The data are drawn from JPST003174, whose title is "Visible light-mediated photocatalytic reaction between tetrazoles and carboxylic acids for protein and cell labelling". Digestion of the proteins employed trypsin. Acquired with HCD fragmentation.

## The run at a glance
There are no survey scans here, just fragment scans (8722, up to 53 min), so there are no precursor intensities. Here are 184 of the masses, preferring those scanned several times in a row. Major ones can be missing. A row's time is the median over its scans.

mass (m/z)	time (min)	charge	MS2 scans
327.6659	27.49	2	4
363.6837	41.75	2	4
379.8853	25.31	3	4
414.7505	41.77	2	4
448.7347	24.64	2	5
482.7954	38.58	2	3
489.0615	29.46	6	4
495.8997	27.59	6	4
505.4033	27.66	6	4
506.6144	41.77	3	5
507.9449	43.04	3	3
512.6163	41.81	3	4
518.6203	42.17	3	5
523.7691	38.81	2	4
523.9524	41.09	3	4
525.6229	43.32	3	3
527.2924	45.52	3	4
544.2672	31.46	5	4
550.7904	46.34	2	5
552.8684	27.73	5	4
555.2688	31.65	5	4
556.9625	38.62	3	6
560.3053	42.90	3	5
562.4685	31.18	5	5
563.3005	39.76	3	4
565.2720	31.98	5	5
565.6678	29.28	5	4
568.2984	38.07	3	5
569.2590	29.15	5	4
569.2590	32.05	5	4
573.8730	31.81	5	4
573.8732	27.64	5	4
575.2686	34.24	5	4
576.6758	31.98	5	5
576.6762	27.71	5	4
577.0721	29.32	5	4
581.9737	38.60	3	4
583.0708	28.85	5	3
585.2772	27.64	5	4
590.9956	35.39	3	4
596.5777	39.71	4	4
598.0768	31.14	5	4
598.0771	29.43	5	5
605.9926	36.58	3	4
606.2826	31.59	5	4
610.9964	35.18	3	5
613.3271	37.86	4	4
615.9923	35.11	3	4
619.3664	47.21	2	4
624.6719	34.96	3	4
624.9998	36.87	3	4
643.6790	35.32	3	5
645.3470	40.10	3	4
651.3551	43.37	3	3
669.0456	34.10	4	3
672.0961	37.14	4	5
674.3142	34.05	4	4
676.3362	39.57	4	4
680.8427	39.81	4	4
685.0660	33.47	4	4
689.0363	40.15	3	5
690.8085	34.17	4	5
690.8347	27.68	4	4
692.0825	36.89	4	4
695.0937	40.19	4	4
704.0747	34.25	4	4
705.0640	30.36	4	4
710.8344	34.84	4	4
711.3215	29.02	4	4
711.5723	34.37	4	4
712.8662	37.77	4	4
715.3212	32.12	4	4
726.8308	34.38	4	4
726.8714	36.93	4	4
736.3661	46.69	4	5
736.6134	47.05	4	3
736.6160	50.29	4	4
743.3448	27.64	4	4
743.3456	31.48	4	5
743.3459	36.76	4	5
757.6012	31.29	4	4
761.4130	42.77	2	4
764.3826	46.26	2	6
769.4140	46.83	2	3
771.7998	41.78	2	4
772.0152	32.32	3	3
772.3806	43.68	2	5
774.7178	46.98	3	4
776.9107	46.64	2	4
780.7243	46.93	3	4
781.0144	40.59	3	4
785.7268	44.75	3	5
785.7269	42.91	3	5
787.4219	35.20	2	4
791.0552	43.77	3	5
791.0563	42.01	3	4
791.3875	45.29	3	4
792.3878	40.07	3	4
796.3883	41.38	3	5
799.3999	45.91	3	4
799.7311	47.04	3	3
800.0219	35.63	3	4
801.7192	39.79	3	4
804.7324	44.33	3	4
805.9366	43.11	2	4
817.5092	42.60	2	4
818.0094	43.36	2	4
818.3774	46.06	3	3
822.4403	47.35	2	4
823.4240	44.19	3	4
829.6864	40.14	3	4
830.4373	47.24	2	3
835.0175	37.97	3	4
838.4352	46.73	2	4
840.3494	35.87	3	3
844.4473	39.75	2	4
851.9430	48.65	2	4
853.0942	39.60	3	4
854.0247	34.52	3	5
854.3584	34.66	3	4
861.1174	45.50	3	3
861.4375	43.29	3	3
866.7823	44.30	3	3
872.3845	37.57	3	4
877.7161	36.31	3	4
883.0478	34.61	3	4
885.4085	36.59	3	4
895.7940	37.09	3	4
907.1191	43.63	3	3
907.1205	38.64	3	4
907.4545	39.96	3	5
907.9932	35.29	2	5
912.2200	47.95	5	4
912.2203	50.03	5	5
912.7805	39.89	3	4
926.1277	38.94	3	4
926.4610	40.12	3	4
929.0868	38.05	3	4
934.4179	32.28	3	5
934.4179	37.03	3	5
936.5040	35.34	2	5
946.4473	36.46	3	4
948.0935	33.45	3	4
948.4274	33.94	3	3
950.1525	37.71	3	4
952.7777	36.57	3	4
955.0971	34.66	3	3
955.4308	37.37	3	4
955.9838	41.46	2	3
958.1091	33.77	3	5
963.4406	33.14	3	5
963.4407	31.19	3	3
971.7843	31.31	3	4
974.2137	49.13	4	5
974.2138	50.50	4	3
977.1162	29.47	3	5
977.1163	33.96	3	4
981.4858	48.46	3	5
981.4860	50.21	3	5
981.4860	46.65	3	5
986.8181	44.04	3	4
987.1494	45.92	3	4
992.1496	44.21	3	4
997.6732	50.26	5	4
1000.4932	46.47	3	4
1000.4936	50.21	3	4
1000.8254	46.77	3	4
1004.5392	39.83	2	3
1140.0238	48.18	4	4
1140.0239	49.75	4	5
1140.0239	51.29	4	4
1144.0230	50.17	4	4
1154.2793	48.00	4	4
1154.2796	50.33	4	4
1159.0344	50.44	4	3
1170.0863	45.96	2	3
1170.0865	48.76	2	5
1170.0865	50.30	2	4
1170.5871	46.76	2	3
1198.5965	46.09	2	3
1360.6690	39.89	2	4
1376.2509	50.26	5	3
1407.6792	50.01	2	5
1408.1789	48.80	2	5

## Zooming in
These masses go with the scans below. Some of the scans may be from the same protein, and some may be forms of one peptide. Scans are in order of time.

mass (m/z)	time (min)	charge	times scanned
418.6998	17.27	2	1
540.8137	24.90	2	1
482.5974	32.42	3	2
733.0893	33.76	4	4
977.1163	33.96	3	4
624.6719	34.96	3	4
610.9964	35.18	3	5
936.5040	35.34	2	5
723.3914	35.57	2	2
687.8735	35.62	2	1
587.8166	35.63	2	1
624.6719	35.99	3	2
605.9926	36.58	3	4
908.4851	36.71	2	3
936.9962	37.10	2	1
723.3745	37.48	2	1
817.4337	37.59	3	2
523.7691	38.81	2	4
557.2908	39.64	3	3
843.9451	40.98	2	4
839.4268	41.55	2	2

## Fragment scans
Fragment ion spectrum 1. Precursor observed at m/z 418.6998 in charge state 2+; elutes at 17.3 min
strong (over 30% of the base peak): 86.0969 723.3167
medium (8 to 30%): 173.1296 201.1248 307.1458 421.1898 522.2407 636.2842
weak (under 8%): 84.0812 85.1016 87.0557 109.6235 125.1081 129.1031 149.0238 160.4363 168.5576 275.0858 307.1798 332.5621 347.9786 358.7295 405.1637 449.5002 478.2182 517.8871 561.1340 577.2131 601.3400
Match: LSNTNC[+57.0215]K (0.99)
From: Chymotrypsinogen A (P00766, Bos taurus)
Ions assigned: y2 = 307.1458, y3 = 421.1898, y4 = 522.2407, y5 = 636.2842, y6 = 723.3167, b2 = 201.1248, y1-H2O = 129.1031, a2 = 173.1296, int. NC[+57.0215] = 275.0858, imm(K-NH3) = 84.0812, imm(L/I) = 86.0969, imm(N) = 87.0557

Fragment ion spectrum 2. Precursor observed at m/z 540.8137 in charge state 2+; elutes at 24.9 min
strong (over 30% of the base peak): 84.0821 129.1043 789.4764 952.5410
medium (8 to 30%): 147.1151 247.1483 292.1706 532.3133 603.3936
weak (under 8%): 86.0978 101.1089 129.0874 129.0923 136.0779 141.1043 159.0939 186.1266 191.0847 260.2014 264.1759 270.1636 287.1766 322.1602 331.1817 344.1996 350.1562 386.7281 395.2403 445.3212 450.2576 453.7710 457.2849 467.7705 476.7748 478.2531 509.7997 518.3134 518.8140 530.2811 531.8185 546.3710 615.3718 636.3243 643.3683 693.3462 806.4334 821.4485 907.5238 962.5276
Match: KYWGTK[+57.0215]IK (0.90)
From: Chymotrypsinogen A (P00766, Bos taurus)
Ions assigned: y1 = 147.1151, y2 = 260.2014, y3 = 445.3212, y4 = 546.3710, y5 = 603.3936, y6 = 789.4764, y6^2+ = 395.2403, y7 = 952.5410, y7^2+ = 476.7748, b2 = 292.1706, b3 = 478.2531, b5 = 636.3243, b6 = 821.4485, b7^2+ = 467.7705, y1-H2O = 129.1043, y6-NH3^2+ = 386.7281, a1 = 101.1089, a2 = 264.1759, a3 = 450.2576, prec-H2O^2+ = 531.8185, prec-NH3^2+ = 532.3133, int. TK[+57.0215] = 287.1766, int. YW-CO = 322.1602, int. GTK[+57.0215] = 344.1996, int. YW = 350.1562, int. GTK[+57.0215]I = 457.2849, int. WGTK[+57.0215] = 530.2811, imm(K-NH3) = 84.0821, imm(L/I) = 86.0978, imm(Y) = 136.0779, imm(W) = 159.0939

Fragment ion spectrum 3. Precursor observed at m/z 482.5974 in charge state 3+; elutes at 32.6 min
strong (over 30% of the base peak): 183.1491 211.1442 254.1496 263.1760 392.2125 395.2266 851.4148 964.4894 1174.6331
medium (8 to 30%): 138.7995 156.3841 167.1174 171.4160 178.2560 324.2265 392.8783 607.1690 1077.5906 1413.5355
Match: ASLPLLSNTNC[+57.0215]KK (0.90)
From: Chymotrypsinogen A (P00766, Bos taurus)
Ions assigned: y7 = 851.4148, y8 = 964.4894, y9 = 1077.5906, y10 = 1174.6331, y10^3+ = 392.2125, b3-H2O = 254.1496, int. LP-CO = 183.1491, int. LP = 211.1442, int. LPL = 324.2265

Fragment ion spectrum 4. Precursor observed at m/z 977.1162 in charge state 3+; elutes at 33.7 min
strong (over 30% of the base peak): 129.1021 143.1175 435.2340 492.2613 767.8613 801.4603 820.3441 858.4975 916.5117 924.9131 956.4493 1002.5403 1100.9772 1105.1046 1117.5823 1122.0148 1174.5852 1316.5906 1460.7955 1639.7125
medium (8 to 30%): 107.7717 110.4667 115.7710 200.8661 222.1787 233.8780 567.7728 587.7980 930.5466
Match: IKDAM[+15.9949]IC[+57.0215]AGASGVSSC[+57.0215]MGDSGGPLVC[+57.0215]K[+57.0215]K (0.35); or other (0.65)
From: Chymotrypsinogen A (P00766, Bos taurus), if the peptide is right
Ions assigned: y3 = 492.2613, y6 = 801.4603, y7 = 858.4975, y9 = 1002.5403, y10 = 1117.5823, y11 = 1174.5852, y11^2+ = 587.7980, y15 = 1639.7125, b11^2+ = 567.7728, y1-H2O = 129.1021

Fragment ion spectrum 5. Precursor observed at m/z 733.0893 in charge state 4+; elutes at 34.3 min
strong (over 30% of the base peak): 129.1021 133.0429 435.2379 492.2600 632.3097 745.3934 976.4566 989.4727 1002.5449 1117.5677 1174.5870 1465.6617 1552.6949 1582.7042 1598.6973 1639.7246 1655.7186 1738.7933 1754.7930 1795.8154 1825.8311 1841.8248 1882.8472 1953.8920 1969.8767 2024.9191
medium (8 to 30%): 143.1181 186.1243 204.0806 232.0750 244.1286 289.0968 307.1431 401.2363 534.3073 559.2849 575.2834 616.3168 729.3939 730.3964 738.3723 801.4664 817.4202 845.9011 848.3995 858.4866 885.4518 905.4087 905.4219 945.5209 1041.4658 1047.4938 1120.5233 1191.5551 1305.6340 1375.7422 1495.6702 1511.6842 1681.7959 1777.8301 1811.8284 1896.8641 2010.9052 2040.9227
Match: not identified

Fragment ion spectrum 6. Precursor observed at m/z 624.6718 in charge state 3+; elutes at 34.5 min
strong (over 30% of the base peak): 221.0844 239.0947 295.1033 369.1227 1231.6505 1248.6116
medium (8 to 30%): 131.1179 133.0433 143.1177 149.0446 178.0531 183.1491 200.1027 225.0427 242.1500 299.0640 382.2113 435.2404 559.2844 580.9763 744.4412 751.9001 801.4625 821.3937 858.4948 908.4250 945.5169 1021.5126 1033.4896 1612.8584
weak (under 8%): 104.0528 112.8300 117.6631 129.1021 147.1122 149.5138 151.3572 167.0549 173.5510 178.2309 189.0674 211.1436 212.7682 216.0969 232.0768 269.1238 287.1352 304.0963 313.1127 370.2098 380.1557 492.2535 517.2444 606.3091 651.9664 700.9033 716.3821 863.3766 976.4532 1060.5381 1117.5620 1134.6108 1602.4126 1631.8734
Match: LQQASLPLLSNTNC[+57.0215]K[+57.0215]K (0.70); or other (0.30)
From: Chymotrypsinogen A (P00766, Bos taurus), if the peptide is right
Ions assigned: y1 = 147.1122, y3 = 492.2535, y4 = 606.3091, y6 = 821.3937, y7 = 908.4250, y8 = 1021.5126, y9 = 1134.6108, y10 = 1231.6505, y12^2+ = 716.3821, y13^2+ = 751.9001, b2 = 242.1500, b3 = 370.2098, y1-H2O = 129.1021, y9-NH3 = 1117.5620, y9-NH3^2+ = 559.2844, y14-H2O = 1612.8584, int. QAS-H2O = 269.1238, int. QAS = 287.1352, imm(C(cam)) = 133.0433

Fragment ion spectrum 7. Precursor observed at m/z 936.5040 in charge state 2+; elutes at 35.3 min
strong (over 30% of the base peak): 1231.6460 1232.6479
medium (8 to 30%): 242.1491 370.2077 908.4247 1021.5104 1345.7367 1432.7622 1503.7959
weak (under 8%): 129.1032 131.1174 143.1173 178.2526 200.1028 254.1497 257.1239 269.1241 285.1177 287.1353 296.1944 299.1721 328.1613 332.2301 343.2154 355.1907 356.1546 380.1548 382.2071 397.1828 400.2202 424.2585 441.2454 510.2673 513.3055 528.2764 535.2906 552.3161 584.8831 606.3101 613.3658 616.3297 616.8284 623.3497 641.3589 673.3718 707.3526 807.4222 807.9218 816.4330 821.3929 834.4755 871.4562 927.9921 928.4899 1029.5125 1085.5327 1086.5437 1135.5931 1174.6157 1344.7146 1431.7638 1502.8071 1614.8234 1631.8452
Match: LQQASLPLLSNTNC[+57.0215]K[+57.0215]K (0.75); or other (0.25)
From: Chymotrypsinogen A (P00766, Bos taurus), if the peptide is right
Ions assigned: y2 = 332.2301, y4 = 606.3101, y5 = 707.3526, y6 = 821.3929, y7 = 908.4247, y8 = 1021.5104, y10 = 1231.6460, y10^2+ = 616.3297, y11 = 1344.7146, y12 = 1431.7638, y13 = 1502.8071, b2 = 242.1491, b3 = 370.2077, b4 = 441.2454, b5 = 528.2764, b6 = 641.3589, y1-H2O = 129.1032, y14-NH3^2+ = 807.4222, y15-NH3^2+ = 871.4562, b5-H2O = 510.2673, b6-H2O = 623.3497, b8-NH3 = 834.4755, a6 = 613.3658, prec-NH3^2+ = 927.9921, int. QAS-H2O = 269.1241, int. QAS = 287.1353, int. QQA = 328.1613, int. QASL = 400.2202, y14-NH3^2+ 13C = 807.9218, prec-NH3^2+ 13C = 928.4899

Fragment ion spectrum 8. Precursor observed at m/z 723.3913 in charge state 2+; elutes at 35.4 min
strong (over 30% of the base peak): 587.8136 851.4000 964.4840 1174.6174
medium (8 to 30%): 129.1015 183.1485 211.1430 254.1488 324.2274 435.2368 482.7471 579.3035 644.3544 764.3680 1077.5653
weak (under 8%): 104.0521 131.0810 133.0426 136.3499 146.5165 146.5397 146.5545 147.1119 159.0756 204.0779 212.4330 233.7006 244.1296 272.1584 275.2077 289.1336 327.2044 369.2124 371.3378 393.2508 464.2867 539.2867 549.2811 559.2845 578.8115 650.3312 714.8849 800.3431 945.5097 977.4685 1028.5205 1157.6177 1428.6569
Same neutral mass as scan 3, at another charge, but 3 min later. Recurring here: scan 3's y7, y8 and y10.
Match: ASLPLLSNTNC[+57.0215]KK (0.99)
From: Chymotrypsinogen A (P00766, Bos taurus)
Ions assigned: y1 = 147.1119, y2 = 275.2077, y3 = 435.2368, y4 = 549.2811, y5 = 650.3312, y6 = 764.3680, y7 = 851.4000, y8 = 964.4840, y8^2+ = 482.7471, y9 = 1077.5653, y9^2+ = 539.2867, y10 = 1174.6174, y10^2+ = 587.8136, y11^2+ = 644.3544, b2 = 159.0756, b3 = 272.1584, b4 = 369.2124, y1-H2O = 129.1015, y10-H2O^2+ = 578.8115, y10-NH3^2+ = 579.3035, b3-H2O = 254.1488, b5-H2O = 464.2867, a2 = 131.0810, int. LP-CO = 183.1485, int. LP = 211.1430, int. C[+57.0215]K = 289.1336, int. LPL = 324.2274, imm(C(cam)) = 133.0426

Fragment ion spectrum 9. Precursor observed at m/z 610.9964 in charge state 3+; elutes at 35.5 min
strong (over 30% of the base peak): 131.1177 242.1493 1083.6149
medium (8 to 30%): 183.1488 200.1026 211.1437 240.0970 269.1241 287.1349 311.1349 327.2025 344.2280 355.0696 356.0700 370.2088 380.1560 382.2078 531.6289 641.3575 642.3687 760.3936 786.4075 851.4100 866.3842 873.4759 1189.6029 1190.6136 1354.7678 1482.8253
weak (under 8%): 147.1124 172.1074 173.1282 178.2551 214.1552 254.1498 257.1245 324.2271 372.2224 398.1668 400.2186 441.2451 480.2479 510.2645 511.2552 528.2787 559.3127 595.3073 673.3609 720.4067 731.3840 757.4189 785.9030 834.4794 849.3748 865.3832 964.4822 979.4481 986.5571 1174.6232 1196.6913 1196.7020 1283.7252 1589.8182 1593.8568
Against scan 8, this peptide measures about 385.20 Da heavier. Recurring here: scan 8's y1, y7 and y8.
Match: LQQASLP[+15.9949]LLSNTNC[+57.0215]KK (0.70); or other (0.30)
From: Chymotrypsinogen A (P00766, Bos taurus), if the peptide is right
Ions assigned: y1 = 147.1124, y7 = 851.4100, y8 = 964.4822, y10 = 1190.6136, y13^2+ = 731.3840, y14 = 1589.8182, b2 = 242.1493, b3 = 370.2088, b4 = 441.2451, b5 = 528.2787, b6 = 641.3575, y14-H2O^2+ = 786.4075, b5-H2O = 510.2645, b5-NH3 = 511.2552, a2 = 214.1552, int. QAS-H2O = 269.1241, int. QAS = 287.1349, int. QASL = 400.2186

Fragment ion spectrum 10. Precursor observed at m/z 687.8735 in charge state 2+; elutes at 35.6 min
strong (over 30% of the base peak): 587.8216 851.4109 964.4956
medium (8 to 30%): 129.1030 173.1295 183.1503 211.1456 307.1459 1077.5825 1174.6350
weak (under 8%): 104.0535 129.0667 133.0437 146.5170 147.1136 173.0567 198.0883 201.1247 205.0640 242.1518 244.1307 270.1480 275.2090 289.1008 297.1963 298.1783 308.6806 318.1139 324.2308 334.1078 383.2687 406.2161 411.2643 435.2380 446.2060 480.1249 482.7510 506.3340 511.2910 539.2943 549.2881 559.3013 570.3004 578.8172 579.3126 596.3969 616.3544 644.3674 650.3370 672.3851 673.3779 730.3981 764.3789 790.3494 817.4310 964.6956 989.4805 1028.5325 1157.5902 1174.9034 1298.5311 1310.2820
Against scan 8, the neutral mass is about 71.04 Da lighter. Recurring here: that scan's y7, y8, y8^2+, y9, y9^2+, y10, y10^2+ and y11^2+. Shifted by that mass: that scan's b3 to 201.1247 (b2 here), b4 to 298.1783 (b3 here).
Match: SLPLLSNTNC[+57.0215]KK (0.99)
From: Chymotrypsinogen A (P00766, Bos taurus)
Ions assigned: y1 = 147.1136, y2 = 275.2090, y3 = 435.2380, y4 = 549.2881, y5 = 650.3370, y6 = 764.3789, y7 = 851.4109, y8 = 964.4956, y8^2+ = 482.7510, y9 = 1077.5825, y9^2+ = 539.2943, y10 = 1174.6350, y10^2+ = 587.8216, y11^2+ = 644.3674, b2 = 201.1247, b3 = 298.1783, b4 = 411.2643, y1-H2O = 129.1030, y10-H2O^2+ = 578.8172, y10-NH3^2+ = 579.3126, b5-H2O = 506.3340, a2 = 173.1295, a4 = 383.2687, int. LP-CO = 183.1503, int. LP = 211.1456, int. LPL = 324.2308, imm(C(cam)) = 133.0437

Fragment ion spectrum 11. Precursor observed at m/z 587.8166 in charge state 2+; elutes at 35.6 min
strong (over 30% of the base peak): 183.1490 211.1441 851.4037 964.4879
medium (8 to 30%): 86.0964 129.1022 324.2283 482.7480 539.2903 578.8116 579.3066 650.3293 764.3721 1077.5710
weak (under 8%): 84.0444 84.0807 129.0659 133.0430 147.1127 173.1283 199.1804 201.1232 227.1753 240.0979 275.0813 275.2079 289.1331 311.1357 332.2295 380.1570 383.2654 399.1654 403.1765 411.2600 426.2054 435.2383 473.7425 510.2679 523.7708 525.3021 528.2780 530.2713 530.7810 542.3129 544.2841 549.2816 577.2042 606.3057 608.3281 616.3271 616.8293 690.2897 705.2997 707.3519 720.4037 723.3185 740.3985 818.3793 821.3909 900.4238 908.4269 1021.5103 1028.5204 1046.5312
Compared with scan 10, the neutral mass is about 200.11 Da lighter. The peaks in common include that scan's y4, y5, y6, y7, y8, y8^2+, y9 and y9^2+. Shifted by that mass: that scan's b4 to 211.1441 (b2 here).
Match: PLLSNTNC[+57.0215]KK (0.99)
From: Chymotrypsinogen A (P00766, Bos taurus)
Ions assigned: y1 = 147.1127, y2 = 275.2079, y3 = 435.2383, y4 = 549.2816, y5 = 650.3293, y6 = 764.3721, y7 = 851.4037, y7^2+ = 426.2054, y8 = 964.4879, y8^2+ = 482.7480, y9 = 1077.5710, y9^2+ = 539.2903, b2 = 211.1441, b3 = 324.2283, b4 = 411.2600, b5 = 525.3021, b7 = 740.3985, b8 = 900.4238, b9 = 1028.5204, y1-H2O = 129.1022, y8-H2O^2+ = 473.7425, y9-NH3^2+ = 530.7810, a2 = 183.1490, a4 = 383.2654, prec-H2O^2+ = 578.8116, prec-NH3^2+ = 579.3066, int. LS-CO = 173.1283, int. LL-CO = 199.1804, int. LS = 201.1232, int. LL = 227.1753, int. NC[+57.0215] = 275.0813, int. C[+57.0215]K = 289.1331, int. NC[+57.0215]K = 403.1765, imm(K-NH3) = 84.0807, imm(L/I) = 86.0964, imm(C(cam)) = 133.0430

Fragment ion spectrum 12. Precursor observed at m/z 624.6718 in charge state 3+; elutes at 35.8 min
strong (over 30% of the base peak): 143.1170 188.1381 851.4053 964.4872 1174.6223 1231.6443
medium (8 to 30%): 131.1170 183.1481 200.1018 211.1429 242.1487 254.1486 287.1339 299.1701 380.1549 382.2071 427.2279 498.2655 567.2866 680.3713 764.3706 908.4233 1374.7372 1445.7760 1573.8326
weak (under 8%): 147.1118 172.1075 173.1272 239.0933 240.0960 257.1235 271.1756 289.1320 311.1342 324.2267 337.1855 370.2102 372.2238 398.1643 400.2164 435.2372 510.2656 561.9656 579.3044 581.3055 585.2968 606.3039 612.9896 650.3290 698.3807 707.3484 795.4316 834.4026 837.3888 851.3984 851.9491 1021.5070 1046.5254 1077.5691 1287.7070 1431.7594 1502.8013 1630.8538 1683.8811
Relative to scan 3, this peptide measures about 426.22 Da heavier. The peaks in common include that scan's y7, y8, y9 and y10.
Match: [+57.0215]-LQQASLPLLSNTNC[+57.0215]KK (0.70); or other (0.30)
From: Chymotrypsinogen A (P00766, Bos taurus), if the peptide is right
Ions assigned: y1 = 147.1118, y3 = 435.2372, y5 = 650.3290, y6 = 764.3706, y7 = 851.4053, y8 = 964.4872, y9 = 1077.5691, y10 = 1174.6223, y11 = 1287.7070, y12 = 1374.7372, y13 = 1445.7760, y14 = 1573.8326, b2 = 299.1701, b3 = 427.2279, b4 = 498.2655, b5 = 585.2968, b6 = 698.3807, b7 = 795.4316, y10-NH3^2+ = 579.3044, y15-H2O = 1683.8811, b5-H2O = 567.2866, b6-H2O = 680.3713, a1 = 143.1170, a2 = 271.1756, int. QA-CO = 172.1075, int. LP-CO = 183.1481, int. QA = 200.1018, int. LP = 211.1429, int. QQ = 257.1235, int. QAS = 287.1339, int. C[+57.0215]K = 289.1320, int. LPL = 324.2267, int. QASL = 400.2164

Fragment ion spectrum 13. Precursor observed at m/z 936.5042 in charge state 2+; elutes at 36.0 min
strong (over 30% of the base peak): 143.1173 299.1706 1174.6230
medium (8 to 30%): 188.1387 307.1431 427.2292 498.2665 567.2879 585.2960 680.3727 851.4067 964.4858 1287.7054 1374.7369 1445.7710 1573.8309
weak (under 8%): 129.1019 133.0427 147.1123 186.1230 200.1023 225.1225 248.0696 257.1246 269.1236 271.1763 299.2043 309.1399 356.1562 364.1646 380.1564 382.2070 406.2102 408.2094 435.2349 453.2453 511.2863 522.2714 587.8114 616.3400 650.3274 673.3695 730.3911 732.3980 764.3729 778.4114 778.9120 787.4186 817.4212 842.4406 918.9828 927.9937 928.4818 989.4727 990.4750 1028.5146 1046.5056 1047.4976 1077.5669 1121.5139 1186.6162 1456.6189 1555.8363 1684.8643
Relative to scan 3, this peptide measures about 426.22 Da heavier. The peaks in common include scan 3's y7, y8, y9 and y10.
Match: [+57.0215]-LQQASLPLLSNTNC[+57.0215]KK (0.65); or other (0.35)
From: Chymotrypsinogen A (P00766, Bos taurus), if the peptide is right
Ions assigned: y1 = 147.1123, y3 = 435.2349, y5 = 650.3274, y6 = 764.3729, y7 = 851.4067, y8 = 964.4858, y9 = 1077.5669, y10 = 1174.6230, y10^2+ = 587.8114, y11 = 1287.7054, y12 = 1374.7369, y13 = 1445.7710, y14 = 1573.8309, y14^2+ = 787.4186, b2 = 299.1706, b3 = 427.2292, b4 = 498.2665, b5 = 585.2960, y1-H2O = 129.1019, y14-NH3^2+ = 778.9120, y15-NH3 = 1684.8643, y15-H2O^2+ = 842.4406, b5-H2O = 567.2879, b6-H2O = 680.3727, b7-NH3 = 778.4114, a1 = 143.1173, a2 = 271.1763, prec-NH3^2+ = 927.9937, int. QA = 200.1023, int. QQ = 257.1246, imm(C(cam)) = 133.0427

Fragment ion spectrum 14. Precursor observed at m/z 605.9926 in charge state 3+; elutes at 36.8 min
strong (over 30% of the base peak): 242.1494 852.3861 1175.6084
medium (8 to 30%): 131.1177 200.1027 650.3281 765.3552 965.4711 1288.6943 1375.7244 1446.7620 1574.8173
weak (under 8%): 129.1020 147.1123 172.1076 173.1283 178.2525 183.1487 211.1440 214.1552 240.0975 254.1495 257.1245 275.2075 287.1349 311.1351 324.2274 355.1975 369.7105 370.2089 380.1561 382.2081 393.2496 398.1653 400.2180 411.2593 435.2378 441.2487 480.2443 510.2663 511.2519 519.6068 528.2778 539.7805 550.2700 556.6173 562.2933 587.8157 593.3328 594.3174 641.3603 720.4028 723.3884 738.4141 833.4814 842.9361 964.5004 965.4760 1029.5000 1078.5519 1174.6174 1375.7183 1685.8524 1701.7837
Relative to scan 8, this peptide measures about 370.19 Da heavier. The peaks in common include that scan's y1, y2, y3 and y5.
Match: LQQASLPLLSN[+0.9840]TNC[+57.0215]KK (0.75); or LQQASLPLLSNTN[+0.9840]C[+57.0215]KK (0.20)
The site of the modification is ambiguous.
From: Chymotrypsinogen A (P00766, Bos taurus)
Ions assigned for the first candidate: y1 = 147.1123, y2 = 275.2075, y3 = 435.2378, y5 = 650.3281, y6 = 765.3552, y7 = 852.3861, y8 = 965.4711, y9 = 1078.5519, y9^2+ = 539.7805, y10 = 1175.6084, y11 = 1288.6943, y12 = 1375.7244, y13 = 1446.7620, y14 = 1574.8173, b2 = 242.1494, b3 = 370.2089, b4 = 441.2487, b5 = 528.2778, b6 = 641.3603, b7 = 738.4141, y1-H2O = 129.1020, y15-NH3 = 1685.8524, y15-H2O^2+ = 842.9361, b5-H2O = 510.2663, b5-NH3 = 511.2519, b7-H2O = 720.4028, b8-H2O = 833.4814, a2 = 214.1552, int. QA-CO = 172.1076, int. LP-CO = 183.1487, int. QA = 200.1027, int. LP = 211.1440, int. QQ = 257.1245, int. QAS = 287.1349, int. LPL = 324.2274, int. QASL = 400.2180, int. SLPL = 411.2593

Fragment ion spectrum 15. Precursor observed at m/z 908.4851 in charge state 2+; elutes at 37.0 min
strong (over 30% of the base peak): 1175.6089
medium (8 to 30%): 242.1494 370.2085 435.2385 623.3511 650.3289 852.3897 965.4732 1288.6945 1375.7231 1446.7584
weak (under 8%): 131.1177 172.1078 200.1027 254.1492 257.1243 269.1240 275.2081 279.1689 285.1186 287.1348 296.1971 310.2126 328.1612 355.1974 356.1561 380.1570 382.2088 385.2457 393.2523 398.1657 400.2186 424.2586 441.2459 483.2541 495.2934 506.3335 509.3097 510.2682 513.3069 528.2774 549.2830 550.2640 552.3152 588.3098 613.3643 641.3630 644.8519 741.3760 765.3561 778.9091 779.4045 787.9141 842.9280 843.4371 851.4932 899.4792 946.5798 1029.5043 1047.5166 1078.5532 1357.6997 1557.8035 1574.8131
Against scan 8, this peptide measures about 370.19 Da heavier. Recurring here: that scan's y2, y3, y4 and y5.
Match: LQQASLPLLSN[+0.9840]TNC[+57.0215]KK (0.95)
From: Chymotrypsinogen A (P00766, Bos taurus)
Ions assigned: y2 = 275.2081, y3 = 435.2385, y4 = 549.2830, y5 = 650.3289, y6 = 765.3561, y7 = 852.3897, y8 = 965.4732, y9 = 1078.5532, y10 = 1175.6089, y10^2+ = 588.3098, y11 = 1288.6945, y11^2+ = 644.8519, y12 = 1375.7231, y13 = 1446.7584, y14 = 1574.8131, y14^2+ = 787.9141, b2 = 242.1494, b3 = 370.2085, b4 = 441.2459, b5 = 528.2774, b6 = 641.3630, b8 = 851.4932, y14-NH3 = 1557.8035, y14-H2O^2+ = 778.9091, y14-NH3^2+ = 779.4045, y15-NH3^2+ = 843.4371, b5-H2O = 510.2682, b6-H2O = 623.3511, b9-H2O = 946.5798, a6 = 613.3643, prec-H2O^2+ = 899.4792, int. QA-CO = 172.1078, int. QA = 200.1027, int. QQ = 257.1243, int. QAS-H2O = 269.1240, int. QAS = 287.1348, int. QQA = 328.1612, int. QASL = 400.2186

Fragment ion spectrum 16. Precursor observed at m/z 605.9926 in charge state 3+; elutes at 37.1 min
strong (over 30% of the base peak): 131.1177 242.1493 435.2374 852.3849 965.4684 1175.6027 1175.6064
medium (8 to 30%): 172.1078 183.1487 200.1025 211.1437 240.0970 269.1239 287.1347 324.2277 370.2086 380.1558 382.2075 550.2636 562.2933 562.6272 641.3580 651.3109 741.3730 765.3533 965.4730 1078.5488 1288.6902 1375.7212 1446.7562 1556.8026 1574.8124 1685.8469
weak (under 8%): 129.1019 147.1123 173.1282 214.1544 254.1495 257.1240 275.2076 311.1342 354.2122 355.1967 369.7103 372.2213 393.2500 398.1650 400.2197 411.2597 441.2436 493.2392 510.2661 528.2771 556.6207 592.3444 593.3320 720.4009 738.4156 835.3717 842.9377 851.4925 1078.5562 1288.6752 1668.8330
Same neutral mass as scan 15, at another charge and at about the same time. A modification may sit on another residue here, which would move the fragments between the two sites. Recurring here: that scan's y7, y8, y9, y10, y11, y12, y13 and y14.
Match: LQQASLPLLSNTN[+0.9840]C[+57.0215]KK (0.99)
From: Chymotrypsinogen A (P00766, Bos taurus)
Ions assigned: y1 = 147.1123, y2 = 275.2076, y3 = 435.2374, y4 = 550.2636, y5 = 651.3109, y6 = 765.3533, y7 = 852.3849, y8 = 965.4730, y9 = 1078.5562, y10 = 1175.6064, y11 = 1288.6902, y12 = 1375.7212, y13 = 1446.7562, y14 = 1574.8124, b2 = 242.1493, b3 = 370.2086, b4 = 441.2436, b5 = 528.2771, b6 = 641.3580, b7 = 738.4156, b8 = 851.4925, y1-H2O = 129.1019, y14-H2O = 1556.8026, y15-NH3 = 1685.8469, y15-H2O^2+ = 842.9377, b5-H2O = 510.2661, b7-H2O = 720.4009, a2 = 214.1544, int. QA-CO = 172.1078, int. LP-CO = 183.1487, int. QA = 200.1025, int. LP = 211.1437, int. QQ = 257.1240, int. QAS-H2O = 269.1239, int. QAS = 287.1347, int. LPL = 324.2277, int. QASL = 400.2197, int. SLPL = 411.2597

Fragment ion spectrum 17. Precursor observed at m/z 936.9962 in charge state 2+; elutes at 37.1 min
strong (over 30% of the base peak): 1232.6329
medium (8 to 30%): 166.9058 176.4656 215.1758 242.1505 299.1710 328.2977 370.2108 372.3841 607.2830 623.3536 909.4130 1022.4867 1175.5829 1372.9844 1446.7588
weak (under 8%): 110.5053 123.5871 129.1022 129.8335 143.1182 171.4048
Match: LQQASLPLLSNTNC[+57.0215]K[+58.0055]K (0.35); or other (0.65)
From: Chymotrypsinogen A (P00766, Bos taurus), if the peptide is right
Ions assigned: y4 = 607.2830, y7 = 909.4130, y8 = 1022.4867, y10 = 1232.6329, b2 = 242.1505, b3 = 370.2108, y1-H2O = 129.1022, b6-H2O = 623.3536

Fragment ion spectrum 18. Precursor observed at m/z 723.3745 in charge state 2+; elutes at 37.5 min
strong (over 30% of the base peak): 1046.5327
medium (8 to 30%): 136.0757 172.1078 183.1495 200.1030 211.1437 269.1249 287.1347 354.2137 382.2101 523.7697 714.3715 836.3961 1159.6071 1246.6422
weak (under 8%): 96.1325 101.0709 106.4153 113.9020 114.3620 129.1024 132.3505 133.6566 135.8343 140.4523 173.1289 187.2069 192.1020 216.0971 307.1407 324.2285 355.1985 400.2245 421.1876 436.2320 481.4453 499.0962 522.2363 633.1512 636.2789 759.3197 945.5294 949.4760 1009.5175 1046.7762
Compared with scan 1, this peptide measures about 609.35 Da heavier. Recurring here: that scan's y2, y3, y4 and y5.
Match: QASLPLLSNTNC[+57.0215]K (0.99)
From: Chymotrypsinogen A (P00766, Bos taurus)
Ions assigned: y2 = 307.1407, y3 = 421.1876, y4 = 522.2363, y5 = 636.2789, y7 = 836.3961, y8 = 949.4760, y9 = 1046.5327, y9^2+ = 523.7697, y10 = 1159.6071, y11 = 1246.6422, b2 = 200.1030, b3 = 287.1347, b4 = 400.2245, y1-H2O = 129.1024, b3-H2O = 269.1249, b4-H2O = 382.2101, a1 = 101.0709, a2 = 172.1078, prec-H2O^2+ = 714.3715, int. LP-CO = 183.1495, int. LP = 211.1437, int. NT = 216.0971, int. LPL = 324.2285

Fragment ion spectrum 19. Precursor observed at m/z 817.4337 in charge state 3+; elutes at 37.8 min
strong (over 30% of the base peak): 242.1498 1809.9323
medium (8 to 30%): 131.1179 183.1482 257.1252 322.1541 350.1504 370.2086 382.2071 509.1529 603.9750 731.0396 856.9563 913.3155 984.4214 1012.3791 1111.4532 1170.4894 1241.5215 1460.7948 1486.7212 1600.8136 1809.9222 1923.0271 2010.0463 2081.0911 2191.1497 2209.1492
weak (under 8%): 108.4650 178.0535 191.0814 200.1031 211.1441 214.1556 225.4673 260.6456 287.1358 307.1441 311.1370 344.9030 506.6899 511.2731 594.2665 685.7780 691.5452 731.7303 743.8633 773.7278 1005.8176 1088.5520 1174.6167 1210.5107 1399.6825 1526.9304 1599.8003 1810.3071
Against scan 16, the neutral mass is about 634.32 Da heavier. The peaks in common include that scan's b2 and b3. Shifted by that mass: that scan's y6 to 1399.6825 (y11 here), y7 to 1486.7212 (y12 here), y8 to 1599.8003 (y13 here), y10 to 1809.9323 (y15 here), y11 to 1923.0271 (y16 here).
Match: LQQASLPLLSNTNC[+57.0215]KKYWGTK (0.90)
From: Chymotrypsinogen A (P00766, Bos taurus)
Ions assigned: y11 = 1399.6825, y12 = 1486.7212, y12^2+ = 743.8633, y13 = 1599.8003, y14^2+ = 856.9563, y15 = 1809.9323, y16 = 1923.0271, y17 = 2010.0463, y18 = 2081.0911, y19 = 2209.1492, b2 = 242.1498, b3 = 370.2086, y19-H2O = 2191.1497, a2 = 214.1556, int. LP-CO = 183.1482, int. QA = 200.1031, int. LP = 211.1441, int. QQ = 257.1252, int. QAS = 287.1358, int. YW-CO = 322.1541, int. YW = 350.1504, y13 13C = 1600.8136

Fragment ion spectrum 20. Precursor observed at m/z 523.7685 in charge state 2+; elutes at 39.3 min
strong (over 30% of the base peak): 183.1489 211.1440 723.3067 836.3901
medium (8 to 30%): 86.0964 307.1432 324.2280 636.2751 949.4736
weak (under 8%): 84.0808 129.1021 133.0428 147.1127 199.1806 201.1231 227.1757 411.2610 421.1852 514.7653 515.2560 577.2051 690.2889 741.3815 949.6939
Against scan 11, this peptide measures about 128.10 Da lighter. Recurring here: that scan's b2, b3, b4 and y1. Shifted by that mass: scan 11's y3 to 307.1432 (y2 here), y4 to 421.1852 (y3 here), y6 to 636.2751 (y5 here), y7 to 723.3067 (y6 here), y8 to 836.3901 (y7 here).
Match: PLLSNTNC[+57.0215]K (0.99)
From: Chymotrypsinogen A (P00766, Bos taurus)
Ions assigned: y1 = 147.1127, y2 = 307.1432, y3 = 421.1852, y5 = 636.2751, y6 = 723.3067, y7 = 836.3901, y8 = 949.4736, b2 = 211.1440, b3 = 324.2280, b4 = 411.2610, y1-H2O = 129.1021, a2 = 183.1489, prec-H2O^2+ = 514.7653, prec-NH3^2+ = 515.2560, int. LL-CO = 199.1806, int. LS = 201.1231, int. LL = 227.1757, imm(K-NH3) = 84.0808, imm(L/I) = 86.0964, imm(C(cam)) = 133.0428

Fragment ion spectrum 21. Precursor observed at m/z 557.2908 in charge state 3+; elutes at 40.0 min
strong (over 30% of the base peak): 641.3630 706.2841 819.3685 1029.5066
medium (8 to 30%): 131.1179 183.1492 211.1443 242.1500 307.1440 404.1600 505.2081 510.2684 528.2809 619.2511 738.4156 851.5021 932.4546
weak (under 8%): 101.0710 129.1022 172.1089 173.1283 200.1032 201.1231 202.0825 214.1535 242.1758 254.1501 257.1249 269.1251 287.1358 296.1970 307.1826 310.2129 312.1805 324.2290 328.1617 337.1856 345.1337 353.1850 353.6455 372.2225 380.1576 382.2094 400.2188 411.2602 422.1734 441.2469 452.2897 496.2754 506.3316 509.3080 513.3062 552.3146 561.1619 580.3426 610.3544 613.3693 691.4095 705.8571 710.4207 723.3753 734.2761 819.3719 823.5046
Against scan 19, the neutral mass is about 780.43 Da lighter. Shared peaks include scan 19's b2. Shifted by that mass, divided by the ion's charge: scan 19's y11 to 619.2511 (y5 here), y12 to 706.2841 (y6 here), y12^2+ to 353.6455 (y6^2+ here), y13 to 819.3685 (y7 here), y15 to 1029.5066 (y9 here).
Match: LQQASLPLLSNTN[-17.0265]C[+57.0215]K (0.75); or other (0.25)
From: Chymotrypsinogen A (P00766, Bos taurus), if the peptide is right
Ions assigned: y2 = 307.1440, y3 = 404.1600, y4 = 505.2081, y5 = 619.2511, y6 = 706.2841, y6^2+ = 353.6455, y7 = 819.3685, y8 = 932.4546, y9 = 1029.5066, b2 = 242.1500, b4 = 441.2469, b5 = 528.2809, b6 = 641.3630, b7 = 738.4156, b8 = 851.5021, y1-H2O = 129.1022, y6-NH3^2+ = 345.1337, y13-H2O^2+ = 705.8571, b3-NH3 = 353.1850, b5-H2O = 510.2684, a2 = 214.1535, a6 = 613.3693, a7 = 710.4207, a8 = 823.5046, int. QA-CO = 172.1089, int. SL-CO = 173.1283, int. LP-CO = 183.1492, int. QA = 200.1032, int. SL = 201.1231, int. SN = 202.0825, int. LP = 211.1443, int. QQ = 257.1249, int. QAS-H2O = 269.1251, int. QAS = 287.1358, int. LPL = 324.2290, int. QQA = 328.1617, int. QASL = 400.2188, int. SLPL = 411.2602, imm(Q) = 101.0710

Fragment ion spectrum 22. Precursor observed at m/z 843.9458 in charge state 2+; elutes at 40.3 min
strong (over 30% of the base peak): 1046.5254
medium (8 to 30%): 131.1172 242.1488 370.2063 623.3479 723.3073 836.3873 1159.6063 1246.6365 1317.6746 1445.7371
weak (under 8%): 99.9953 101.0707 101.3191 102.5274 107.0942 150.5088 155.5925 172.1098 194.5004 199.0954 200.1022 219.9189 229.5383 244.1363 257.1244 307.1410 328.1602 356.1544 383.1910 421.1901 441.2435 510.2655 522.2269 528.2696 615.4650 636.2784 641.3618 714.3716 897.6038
Relative to scan 18, the neutral mass is about 241.14 Da heavier. Recurring here: scan 18's y2, y3, y4, y5, y7, y9, y10 and y11. Shifted by that mass: scan 18's b2 to 441.2435 (b4 here), b3 to 528.2696 (b5 here), b4 to 641.3618 (b6 here).
Match: LQQASLPLLSNTNC[+57.0215]K (0.99)
From: Chymotrypsinogen A (P00766, Bos taurus)
Ions assigned: y2 = 307.1410, y3 = 421.1901, y4 = 522.2269, y5 = 636.2784, y6 = 723.3073, y7 = 836.3873, y9 = 1046.5254, y10 = 1159.6063, y11 = 1246.6365, y12 = 1317.6746, y13 = 1445.7371, b2 = 242.1488, b3 = 370.2063, b4 = 441.2435, b5 = 528.2696, b6 = 641.3618, y13-H2O^2+ = 714.3716, b5-H2O = 510.2655, b6-H2O = 623.3479, int. QA = 200.1022, int. QQ = 257.1244, int. QQA = 328.1602, imm(Q) = 101.0707

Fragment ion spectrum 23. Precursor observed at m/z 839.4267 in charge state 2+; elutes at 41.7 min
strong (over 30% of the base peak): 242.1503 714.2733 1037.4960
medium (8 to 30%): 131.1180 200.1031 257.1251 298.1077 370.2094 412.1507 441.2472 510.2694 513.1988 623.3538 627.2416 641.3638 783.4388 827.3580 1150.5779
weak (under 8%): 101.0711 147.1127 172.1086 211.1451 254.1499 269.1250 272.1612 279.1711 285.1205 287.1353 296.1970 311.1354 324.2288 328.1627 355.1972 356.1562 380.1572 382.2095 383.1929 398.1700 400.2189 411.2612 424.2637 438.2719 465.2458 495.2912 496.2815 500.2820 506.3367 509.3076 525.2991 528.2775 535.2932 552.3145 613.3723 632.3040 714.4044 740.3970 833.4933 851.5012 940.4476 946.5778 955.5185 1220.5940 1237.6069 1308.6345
Against scan 22, this peptide measures about 9.04 Da lighter. Shared peaks include that scan's b2, b3, b4, b5 and b6. Shifted by that mass: that scan's y2 to 298.1077, y3 to 412.1507, y4 to 513.1988, y5 to 627.2416, y6 to 714.2733.
Match: LQQASLPLLSNTNC[+47.9847]K (0.90)
From: Chymotrypsinogen A (P00766, Bos taurus)
Ions assigned: y1 = 147.1127, y2 = 298.1077, y3 = 412.1507, y4 = 513.1988, y5 = 627.2416, y6 = 714.2733, y7 = 827.3580, y8 = 940.4476, y9 = 1037.4960, y10 = 1150.5779, y11 = 1237.6069, b2 = 242.1503, b3 = 370.2094, b4 = 441.2472, b5 = 528.2775, b6 = 641.3638, b8 = 851.5012, y11-NH3 = 1220.5940, b5-H2O = 510.2694, b6-H2O = 623.3538, b8-H2O = 833.4933, b9-H2O = 946.5778, a5 = 500.2820, a6 = 613.3723, int. QA-CO = 172.1086, int. QA = 200.1031, int. LP = 211.1451, int. ASL-H2O = 254.1499, int. QQ = 257.1251, int. QAS-H2O = 269.1250, int. ASL = 272.1612, int. QAS = 287.1353, int. LPL = 324.2288, int. QQA = 328.1627, int. QASL = 400.2189, int. SLPL = 411.2612, imm(Q) = 101.0711

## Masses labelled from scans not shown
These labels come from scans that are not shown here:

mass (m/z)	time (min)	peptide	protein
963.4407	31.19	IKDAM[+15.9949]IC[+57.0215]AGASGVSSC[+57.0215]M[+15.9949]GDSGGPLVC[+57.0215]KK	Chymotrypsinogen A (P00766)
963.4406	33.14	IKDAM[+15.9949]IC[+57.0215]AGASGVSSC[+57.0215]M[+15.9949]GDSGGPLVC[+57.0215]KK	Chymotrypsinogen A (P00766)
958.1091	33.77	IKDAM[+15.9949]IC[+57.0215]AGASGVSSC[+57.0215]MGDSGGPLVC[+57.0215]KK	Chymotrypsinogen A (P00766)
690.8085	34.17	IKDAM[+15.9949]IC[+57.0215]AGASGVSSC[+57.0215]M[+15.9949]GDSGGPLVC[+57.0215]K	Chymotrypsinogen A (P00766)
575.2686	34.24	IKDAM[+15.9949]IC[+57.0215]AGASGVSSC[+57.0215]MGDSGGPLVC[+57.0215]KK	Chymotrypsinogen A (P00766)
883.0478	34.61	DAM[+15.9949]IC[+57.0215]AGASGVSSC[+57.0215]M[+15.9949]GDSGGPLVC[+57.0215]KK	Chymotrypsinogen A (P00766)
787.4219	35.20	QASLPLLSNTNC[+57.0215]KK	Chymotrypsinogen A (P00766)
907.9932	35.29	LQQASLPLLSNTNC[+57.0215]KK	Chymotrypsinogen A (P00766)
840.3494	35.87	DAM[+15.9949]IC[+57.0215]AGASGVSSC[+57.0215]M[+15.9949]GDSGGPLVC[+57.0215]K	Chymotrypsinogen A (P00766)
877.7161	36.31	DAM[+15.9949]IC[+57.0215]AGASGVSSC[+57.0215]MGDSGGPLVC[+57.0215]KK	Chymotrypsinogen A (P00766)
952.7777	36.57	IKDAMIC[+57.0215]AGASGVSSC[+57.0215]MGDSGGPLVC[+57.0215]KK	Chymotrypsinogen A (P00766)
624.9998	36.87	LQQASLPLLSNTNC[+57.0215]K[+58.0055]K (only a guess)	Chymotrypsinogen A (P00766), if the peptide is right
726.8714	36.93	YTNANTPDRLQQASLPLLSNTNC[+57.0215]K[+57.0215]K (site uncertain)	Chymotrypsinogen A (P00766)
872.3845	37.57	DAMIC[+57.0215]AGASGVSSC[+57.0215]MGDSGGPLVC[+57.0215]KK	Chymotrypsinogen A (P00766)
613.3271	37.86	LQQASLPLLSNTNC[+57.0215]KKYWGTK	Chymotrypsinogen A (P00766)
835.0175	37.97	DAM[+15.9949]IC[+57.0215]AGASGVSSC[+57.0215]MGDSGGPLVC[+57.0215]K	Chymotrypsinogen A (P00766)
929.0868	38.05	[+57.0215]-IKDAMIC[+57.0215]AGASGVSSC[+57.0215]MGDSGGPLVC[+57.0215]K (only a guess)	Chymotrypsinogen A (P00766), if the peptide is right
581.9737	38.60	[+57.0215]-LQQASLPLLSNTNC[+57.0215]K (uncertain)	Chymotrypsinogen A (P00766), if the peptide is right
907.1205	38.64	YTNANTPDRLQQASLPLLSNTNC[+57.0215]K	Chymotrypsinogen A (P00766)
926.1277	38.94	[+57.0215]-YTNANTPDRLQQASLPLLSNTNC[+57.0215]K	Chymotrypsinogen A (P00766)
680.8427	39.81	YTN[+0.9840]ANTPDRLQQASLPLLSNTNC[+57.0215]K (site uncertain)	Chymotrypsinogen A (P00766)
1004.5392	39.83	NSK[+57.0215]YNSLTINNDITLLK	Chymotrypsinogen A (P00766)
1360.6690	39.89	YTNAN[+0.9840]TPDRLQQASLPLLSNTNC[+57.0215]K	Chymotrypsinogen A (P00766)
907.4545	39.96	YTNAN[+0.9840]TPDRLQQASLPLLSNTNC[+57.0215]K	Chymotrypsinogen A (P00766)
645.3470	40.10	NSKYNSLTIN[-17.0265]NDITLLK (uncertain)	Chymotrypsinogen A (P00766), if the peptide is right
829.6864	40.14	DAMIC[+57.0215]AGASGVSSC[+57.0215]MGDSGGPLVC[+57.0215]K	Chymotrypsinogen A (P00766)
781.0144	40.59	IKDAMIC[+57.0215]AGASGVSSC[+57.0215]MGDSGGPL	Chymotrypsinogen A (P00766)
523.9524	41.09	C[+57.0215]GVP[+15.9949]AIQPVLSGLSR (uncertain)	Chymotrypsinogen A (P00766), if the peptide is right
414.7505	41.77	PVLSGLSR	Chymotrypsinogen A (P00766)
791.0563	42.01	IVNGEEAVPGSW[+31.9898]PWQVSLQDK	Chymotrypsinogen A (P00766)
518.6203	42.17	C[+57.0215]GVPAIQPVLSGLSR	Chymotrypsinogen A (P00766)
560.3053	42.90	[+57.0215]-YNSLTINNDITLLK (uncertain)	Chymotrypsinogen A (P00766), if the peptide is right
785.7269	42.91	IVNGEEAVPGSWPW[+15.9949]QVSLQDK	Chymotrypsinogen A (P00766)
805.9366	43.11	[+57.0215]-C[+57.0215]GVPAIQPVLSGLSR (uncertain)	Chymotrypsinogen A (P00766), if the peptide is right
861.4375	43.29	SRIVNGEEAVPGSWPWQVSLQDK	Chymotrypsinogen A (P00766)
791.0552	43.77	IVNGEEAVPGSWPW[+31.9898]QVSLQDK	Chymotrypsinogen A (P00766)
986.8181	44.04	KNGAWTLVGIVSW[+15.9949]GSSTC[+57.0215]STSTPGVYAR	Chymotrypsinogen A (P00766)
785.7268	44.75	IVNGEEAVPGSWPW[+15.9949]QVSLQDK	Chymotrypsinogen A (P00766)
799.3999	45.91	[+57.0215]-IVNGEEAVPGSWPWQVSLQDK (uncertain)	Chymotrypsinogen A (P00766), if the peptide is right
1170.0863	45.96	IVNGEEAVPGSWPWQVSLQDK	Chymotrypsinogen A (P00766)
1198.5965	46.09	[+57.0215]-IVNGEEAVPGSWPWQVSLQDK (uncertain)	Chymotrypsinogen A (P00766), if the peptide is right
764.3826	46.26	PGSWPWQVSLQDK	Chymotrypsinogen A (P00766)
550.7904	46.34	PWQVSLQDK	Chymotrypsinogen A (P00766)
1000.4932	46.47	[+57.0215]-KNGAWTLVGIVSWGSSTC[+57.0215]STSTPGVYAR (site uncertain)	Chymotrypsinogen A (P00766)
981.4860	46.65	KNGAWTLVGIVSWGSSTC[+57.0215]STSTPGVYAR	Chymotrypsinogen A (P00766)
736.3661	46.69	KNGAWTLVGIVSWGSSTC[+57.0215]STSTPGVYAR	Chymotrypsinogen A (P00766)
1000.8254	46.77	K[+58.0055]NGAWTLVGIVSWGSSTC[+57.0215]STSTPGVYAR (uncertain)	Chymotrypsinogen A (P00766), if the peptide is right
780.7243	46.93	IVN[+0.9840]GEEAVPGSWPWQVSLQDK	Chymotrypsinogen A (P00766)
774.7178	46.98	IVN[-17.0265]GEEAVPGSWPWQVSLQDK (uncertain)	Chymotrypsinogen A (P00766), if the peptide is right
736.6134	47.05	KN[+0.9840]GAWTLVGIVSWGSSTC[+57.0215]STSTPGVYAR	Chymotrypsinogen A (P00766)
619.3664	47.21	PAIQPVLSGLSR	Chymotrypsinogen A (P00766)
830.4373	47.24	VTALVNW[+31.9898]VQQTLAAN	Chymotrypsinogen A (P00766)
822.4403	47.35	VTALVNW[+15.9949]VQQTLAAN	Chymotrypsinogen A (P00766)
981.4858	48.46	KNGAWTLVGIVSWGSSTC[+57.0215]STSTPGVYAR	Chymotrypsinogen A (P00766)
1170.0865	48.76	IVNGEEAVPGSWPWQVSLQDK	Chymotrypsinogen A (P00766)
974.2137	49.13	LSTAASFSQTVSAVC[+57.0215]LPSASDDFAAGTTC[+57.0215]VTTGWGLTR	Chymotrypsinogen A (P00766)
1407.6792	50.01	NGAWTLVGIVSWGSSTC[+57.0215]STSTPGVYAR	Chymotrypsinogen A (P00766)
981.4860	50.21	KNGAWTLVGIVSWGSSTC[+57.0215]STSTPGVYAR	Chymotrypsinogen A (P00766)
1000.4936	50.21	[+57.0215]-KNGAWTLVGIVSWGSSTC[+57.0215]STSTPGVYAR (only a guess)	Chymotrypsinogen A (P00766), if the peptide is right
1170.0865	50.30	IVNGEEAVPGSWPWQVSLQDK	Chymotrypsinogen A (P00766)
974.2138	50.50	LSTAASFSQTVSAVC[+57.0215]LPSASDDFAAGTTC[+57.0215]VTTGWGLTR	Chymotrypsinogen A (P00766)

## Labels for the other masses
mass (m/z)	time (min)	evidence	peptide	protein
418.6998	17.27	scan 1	LSNTNC[+57.0215]K	Chymotrypsinogen A (P00766)
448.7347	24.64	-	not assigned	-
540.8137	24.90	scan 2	KYWGTK[+57.0215]IK	Chymotrypsinogen A (P00766)
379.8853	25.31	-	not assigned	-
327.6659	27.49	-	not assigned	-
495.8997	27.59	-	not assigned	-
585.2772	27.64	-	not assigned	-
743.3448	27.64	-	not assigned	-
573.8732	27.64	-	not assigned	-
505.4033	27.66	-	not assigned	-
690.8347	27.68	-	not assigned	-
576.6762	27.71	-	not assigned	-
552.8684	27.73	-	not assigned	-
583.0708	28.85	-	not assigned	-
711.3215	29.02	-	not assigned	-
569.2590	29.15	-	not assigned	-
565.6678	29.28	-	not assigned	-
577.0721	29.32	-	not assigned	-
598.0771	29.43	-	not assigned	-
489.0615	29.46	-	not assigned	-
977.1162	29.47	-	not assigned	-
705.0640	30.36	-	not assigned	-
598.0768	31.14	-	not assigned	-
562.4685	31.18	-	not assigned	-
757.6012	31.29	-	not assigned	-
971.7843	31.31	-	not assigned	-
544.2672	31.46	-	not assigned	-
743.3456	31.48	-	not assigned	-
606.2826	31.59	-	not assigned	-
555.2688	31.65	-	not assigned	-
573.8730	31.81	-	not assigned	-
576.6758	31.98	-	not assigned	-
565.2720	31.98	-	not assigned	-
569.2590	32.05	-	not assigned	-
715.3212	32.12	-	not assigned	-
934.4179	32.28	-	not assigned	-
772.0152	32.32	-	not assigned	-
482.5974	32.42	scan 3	ASLPLLSNTNC[+57.0215]KK	Chymotrypsinogen A (P00766)
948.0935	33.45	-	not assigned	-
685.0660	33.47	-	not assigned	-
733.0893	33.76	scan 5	not assigned	-
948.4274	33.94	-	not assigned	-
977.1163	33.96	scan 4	IKDAM[+15.9949]IC[+57.0215]AGASGVSSC[+57.0215]MGDSGGPLVC[+57.0215]K[+57.0215]K (only a guess)	Chymotrypsinogen A (P00766), if the peptide is right
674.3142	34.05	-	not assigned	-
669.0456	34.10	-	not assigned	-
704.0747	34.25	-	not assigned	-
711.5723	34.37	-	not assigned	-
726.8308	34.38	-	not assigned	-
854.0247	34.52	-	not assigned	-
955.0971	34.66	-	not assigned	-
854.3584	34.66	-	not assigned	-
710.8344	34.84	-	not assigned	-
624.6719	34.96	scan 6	LQQASLPLLSNTNC[+57.0215]K[+57.0215]K (uncertain)	Chymotrypsinogen A (P00766), if the peptide is right
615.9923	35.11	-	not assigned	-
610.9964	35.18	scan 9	LQQASLP[+15.9949]LLSNTNC[+57.0215]KK (uncertain)	Chymotrypsinogen A (P00766), if the peptide is right
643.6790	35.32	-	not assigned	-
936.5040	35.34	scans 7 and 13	LQQASLPLLSNTNC[+57.0215]K[+57.0215]K (uncertain)	Chymotrypsinogen A (P00766), if the peptide is right
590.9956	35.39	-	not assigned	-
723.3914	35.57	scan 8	ASLPLLSNTNC[+57.0215]KK	Chymotrypsinogen A (P00766)
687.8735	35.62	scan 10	SLPLLSNTNC[+57.0215]KK	Chymotrypsinogen A (P00766)
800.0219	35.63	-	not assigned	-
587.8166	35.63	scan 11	PLLSNTNC[+57.0215]KK	Chymotrypsinogen A (P00766)
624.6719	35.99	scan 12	[+57.0215]-LQQASLPLLSNTNC[+57.0215]KK (uncertain)	Chymotrypsinogen A (P00766), if the peptide is right
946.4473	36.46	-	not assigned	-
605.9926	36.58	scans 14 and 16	LQQASLPLLSNTN[+0.9840]C[+57.0215]KK	Chymotrypsinogen A (P00766)
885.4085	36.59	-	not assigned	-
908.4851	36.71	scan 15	LQQASLPLLSN[+0.9840]TNC[+57.0215]KK	Chymotrypsinogen A (P00766)
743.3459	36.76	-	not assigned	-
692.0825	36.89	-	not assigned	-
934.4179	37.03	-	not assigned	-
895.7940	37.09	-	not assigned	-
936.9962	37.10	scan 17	LQQASLPLLSNTNC[+57.0215]K[+58.0055]K (only a guess)	Chymotrypsinogen A (P00766), if the peptide is right
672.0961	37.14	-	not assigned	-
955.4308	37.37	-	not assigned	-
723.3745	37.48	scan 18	QASLPLLSNTNC[+57.0215]K	Chymotrypsinogen A (P00766)
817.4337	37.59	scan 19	LQQASLPLLSNTNC[+57.0215]KKYWGTK	Chymotrypsinogen A (P00766)
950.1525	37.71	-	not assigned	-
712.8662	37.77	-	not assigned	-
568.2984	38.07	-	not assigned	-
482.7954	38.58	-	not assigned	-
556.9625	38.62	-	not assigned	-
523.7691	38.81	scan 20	PLLSNTNC[+57.0215]K	Chymotrypsinogen A (P00766)
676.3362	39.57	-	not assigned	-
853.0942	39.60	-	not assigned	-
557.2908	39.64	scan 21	LQQASLPLLSNTN[-17.0265]C[+57.0215]K (uncertain)	Chymotrypsinogen A (P00766), if the peptide is right
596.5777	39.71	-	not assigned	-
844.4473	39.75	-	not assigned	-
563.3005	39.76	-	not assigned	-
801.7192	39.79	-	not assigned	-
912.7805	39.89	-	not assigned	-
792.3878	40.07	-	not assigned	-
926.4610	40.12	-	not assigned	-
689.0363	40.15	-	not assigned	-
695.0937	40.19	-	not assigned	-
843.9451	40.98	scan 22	LQQASLPLLSNTNC[+57.0215]K	Chymotrypsinogen A (P00766)
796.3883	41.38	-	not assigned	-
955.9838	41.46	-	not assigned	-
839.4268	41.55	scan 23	LQQASLPLLSNTNC[+47.9847]K	Chymotrypsinogen A (P00766)
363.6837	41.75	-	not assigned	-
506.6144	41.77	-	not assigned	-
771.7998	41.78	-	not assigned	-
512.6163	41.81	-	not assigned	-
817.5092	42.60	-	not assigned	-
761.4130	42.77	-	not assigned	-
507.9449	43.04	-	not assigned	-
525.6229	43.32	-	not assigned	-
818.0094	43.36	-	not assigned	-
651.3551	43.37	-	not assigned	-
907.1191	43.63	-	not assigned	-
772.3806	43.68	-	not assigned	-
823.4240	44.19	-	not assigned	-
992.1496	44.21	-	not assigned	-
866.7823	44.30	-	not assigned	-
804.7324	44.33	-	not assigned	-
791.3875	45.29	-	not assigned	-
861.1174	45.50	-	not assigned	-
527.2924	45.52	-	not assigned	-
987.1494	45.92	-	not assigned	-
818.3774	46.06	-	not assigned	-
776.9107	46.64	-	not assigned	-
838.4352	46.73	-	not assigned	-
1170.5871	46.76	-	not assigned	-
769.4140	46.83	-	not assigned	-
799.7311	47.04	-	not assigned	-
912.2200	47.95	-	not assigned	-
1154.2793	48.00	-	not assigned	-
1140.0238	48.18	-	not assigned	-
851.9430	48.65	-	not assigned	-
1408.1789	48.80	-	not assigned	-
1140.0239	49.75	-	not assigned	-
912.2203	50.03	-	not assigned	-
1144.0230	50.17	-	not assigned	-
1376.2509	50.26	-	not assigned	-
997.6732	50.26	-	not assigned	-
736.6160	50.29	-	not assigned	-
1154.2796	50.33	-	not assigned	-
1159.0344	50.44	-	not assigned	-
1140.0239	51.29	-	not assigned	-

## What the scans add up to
- Scans 1, 2, 3, 8, 10, 11, 14, 15, 16, 18, 19, 20, 22 and 23: 10 peptides of Chymotrypsinogen A (P00766, Bos taurus). These scans cover residues 155-177 of its 245 residues. Scans 4, 6, 7, 9, 12, 13, 17 and 21 may belong here too.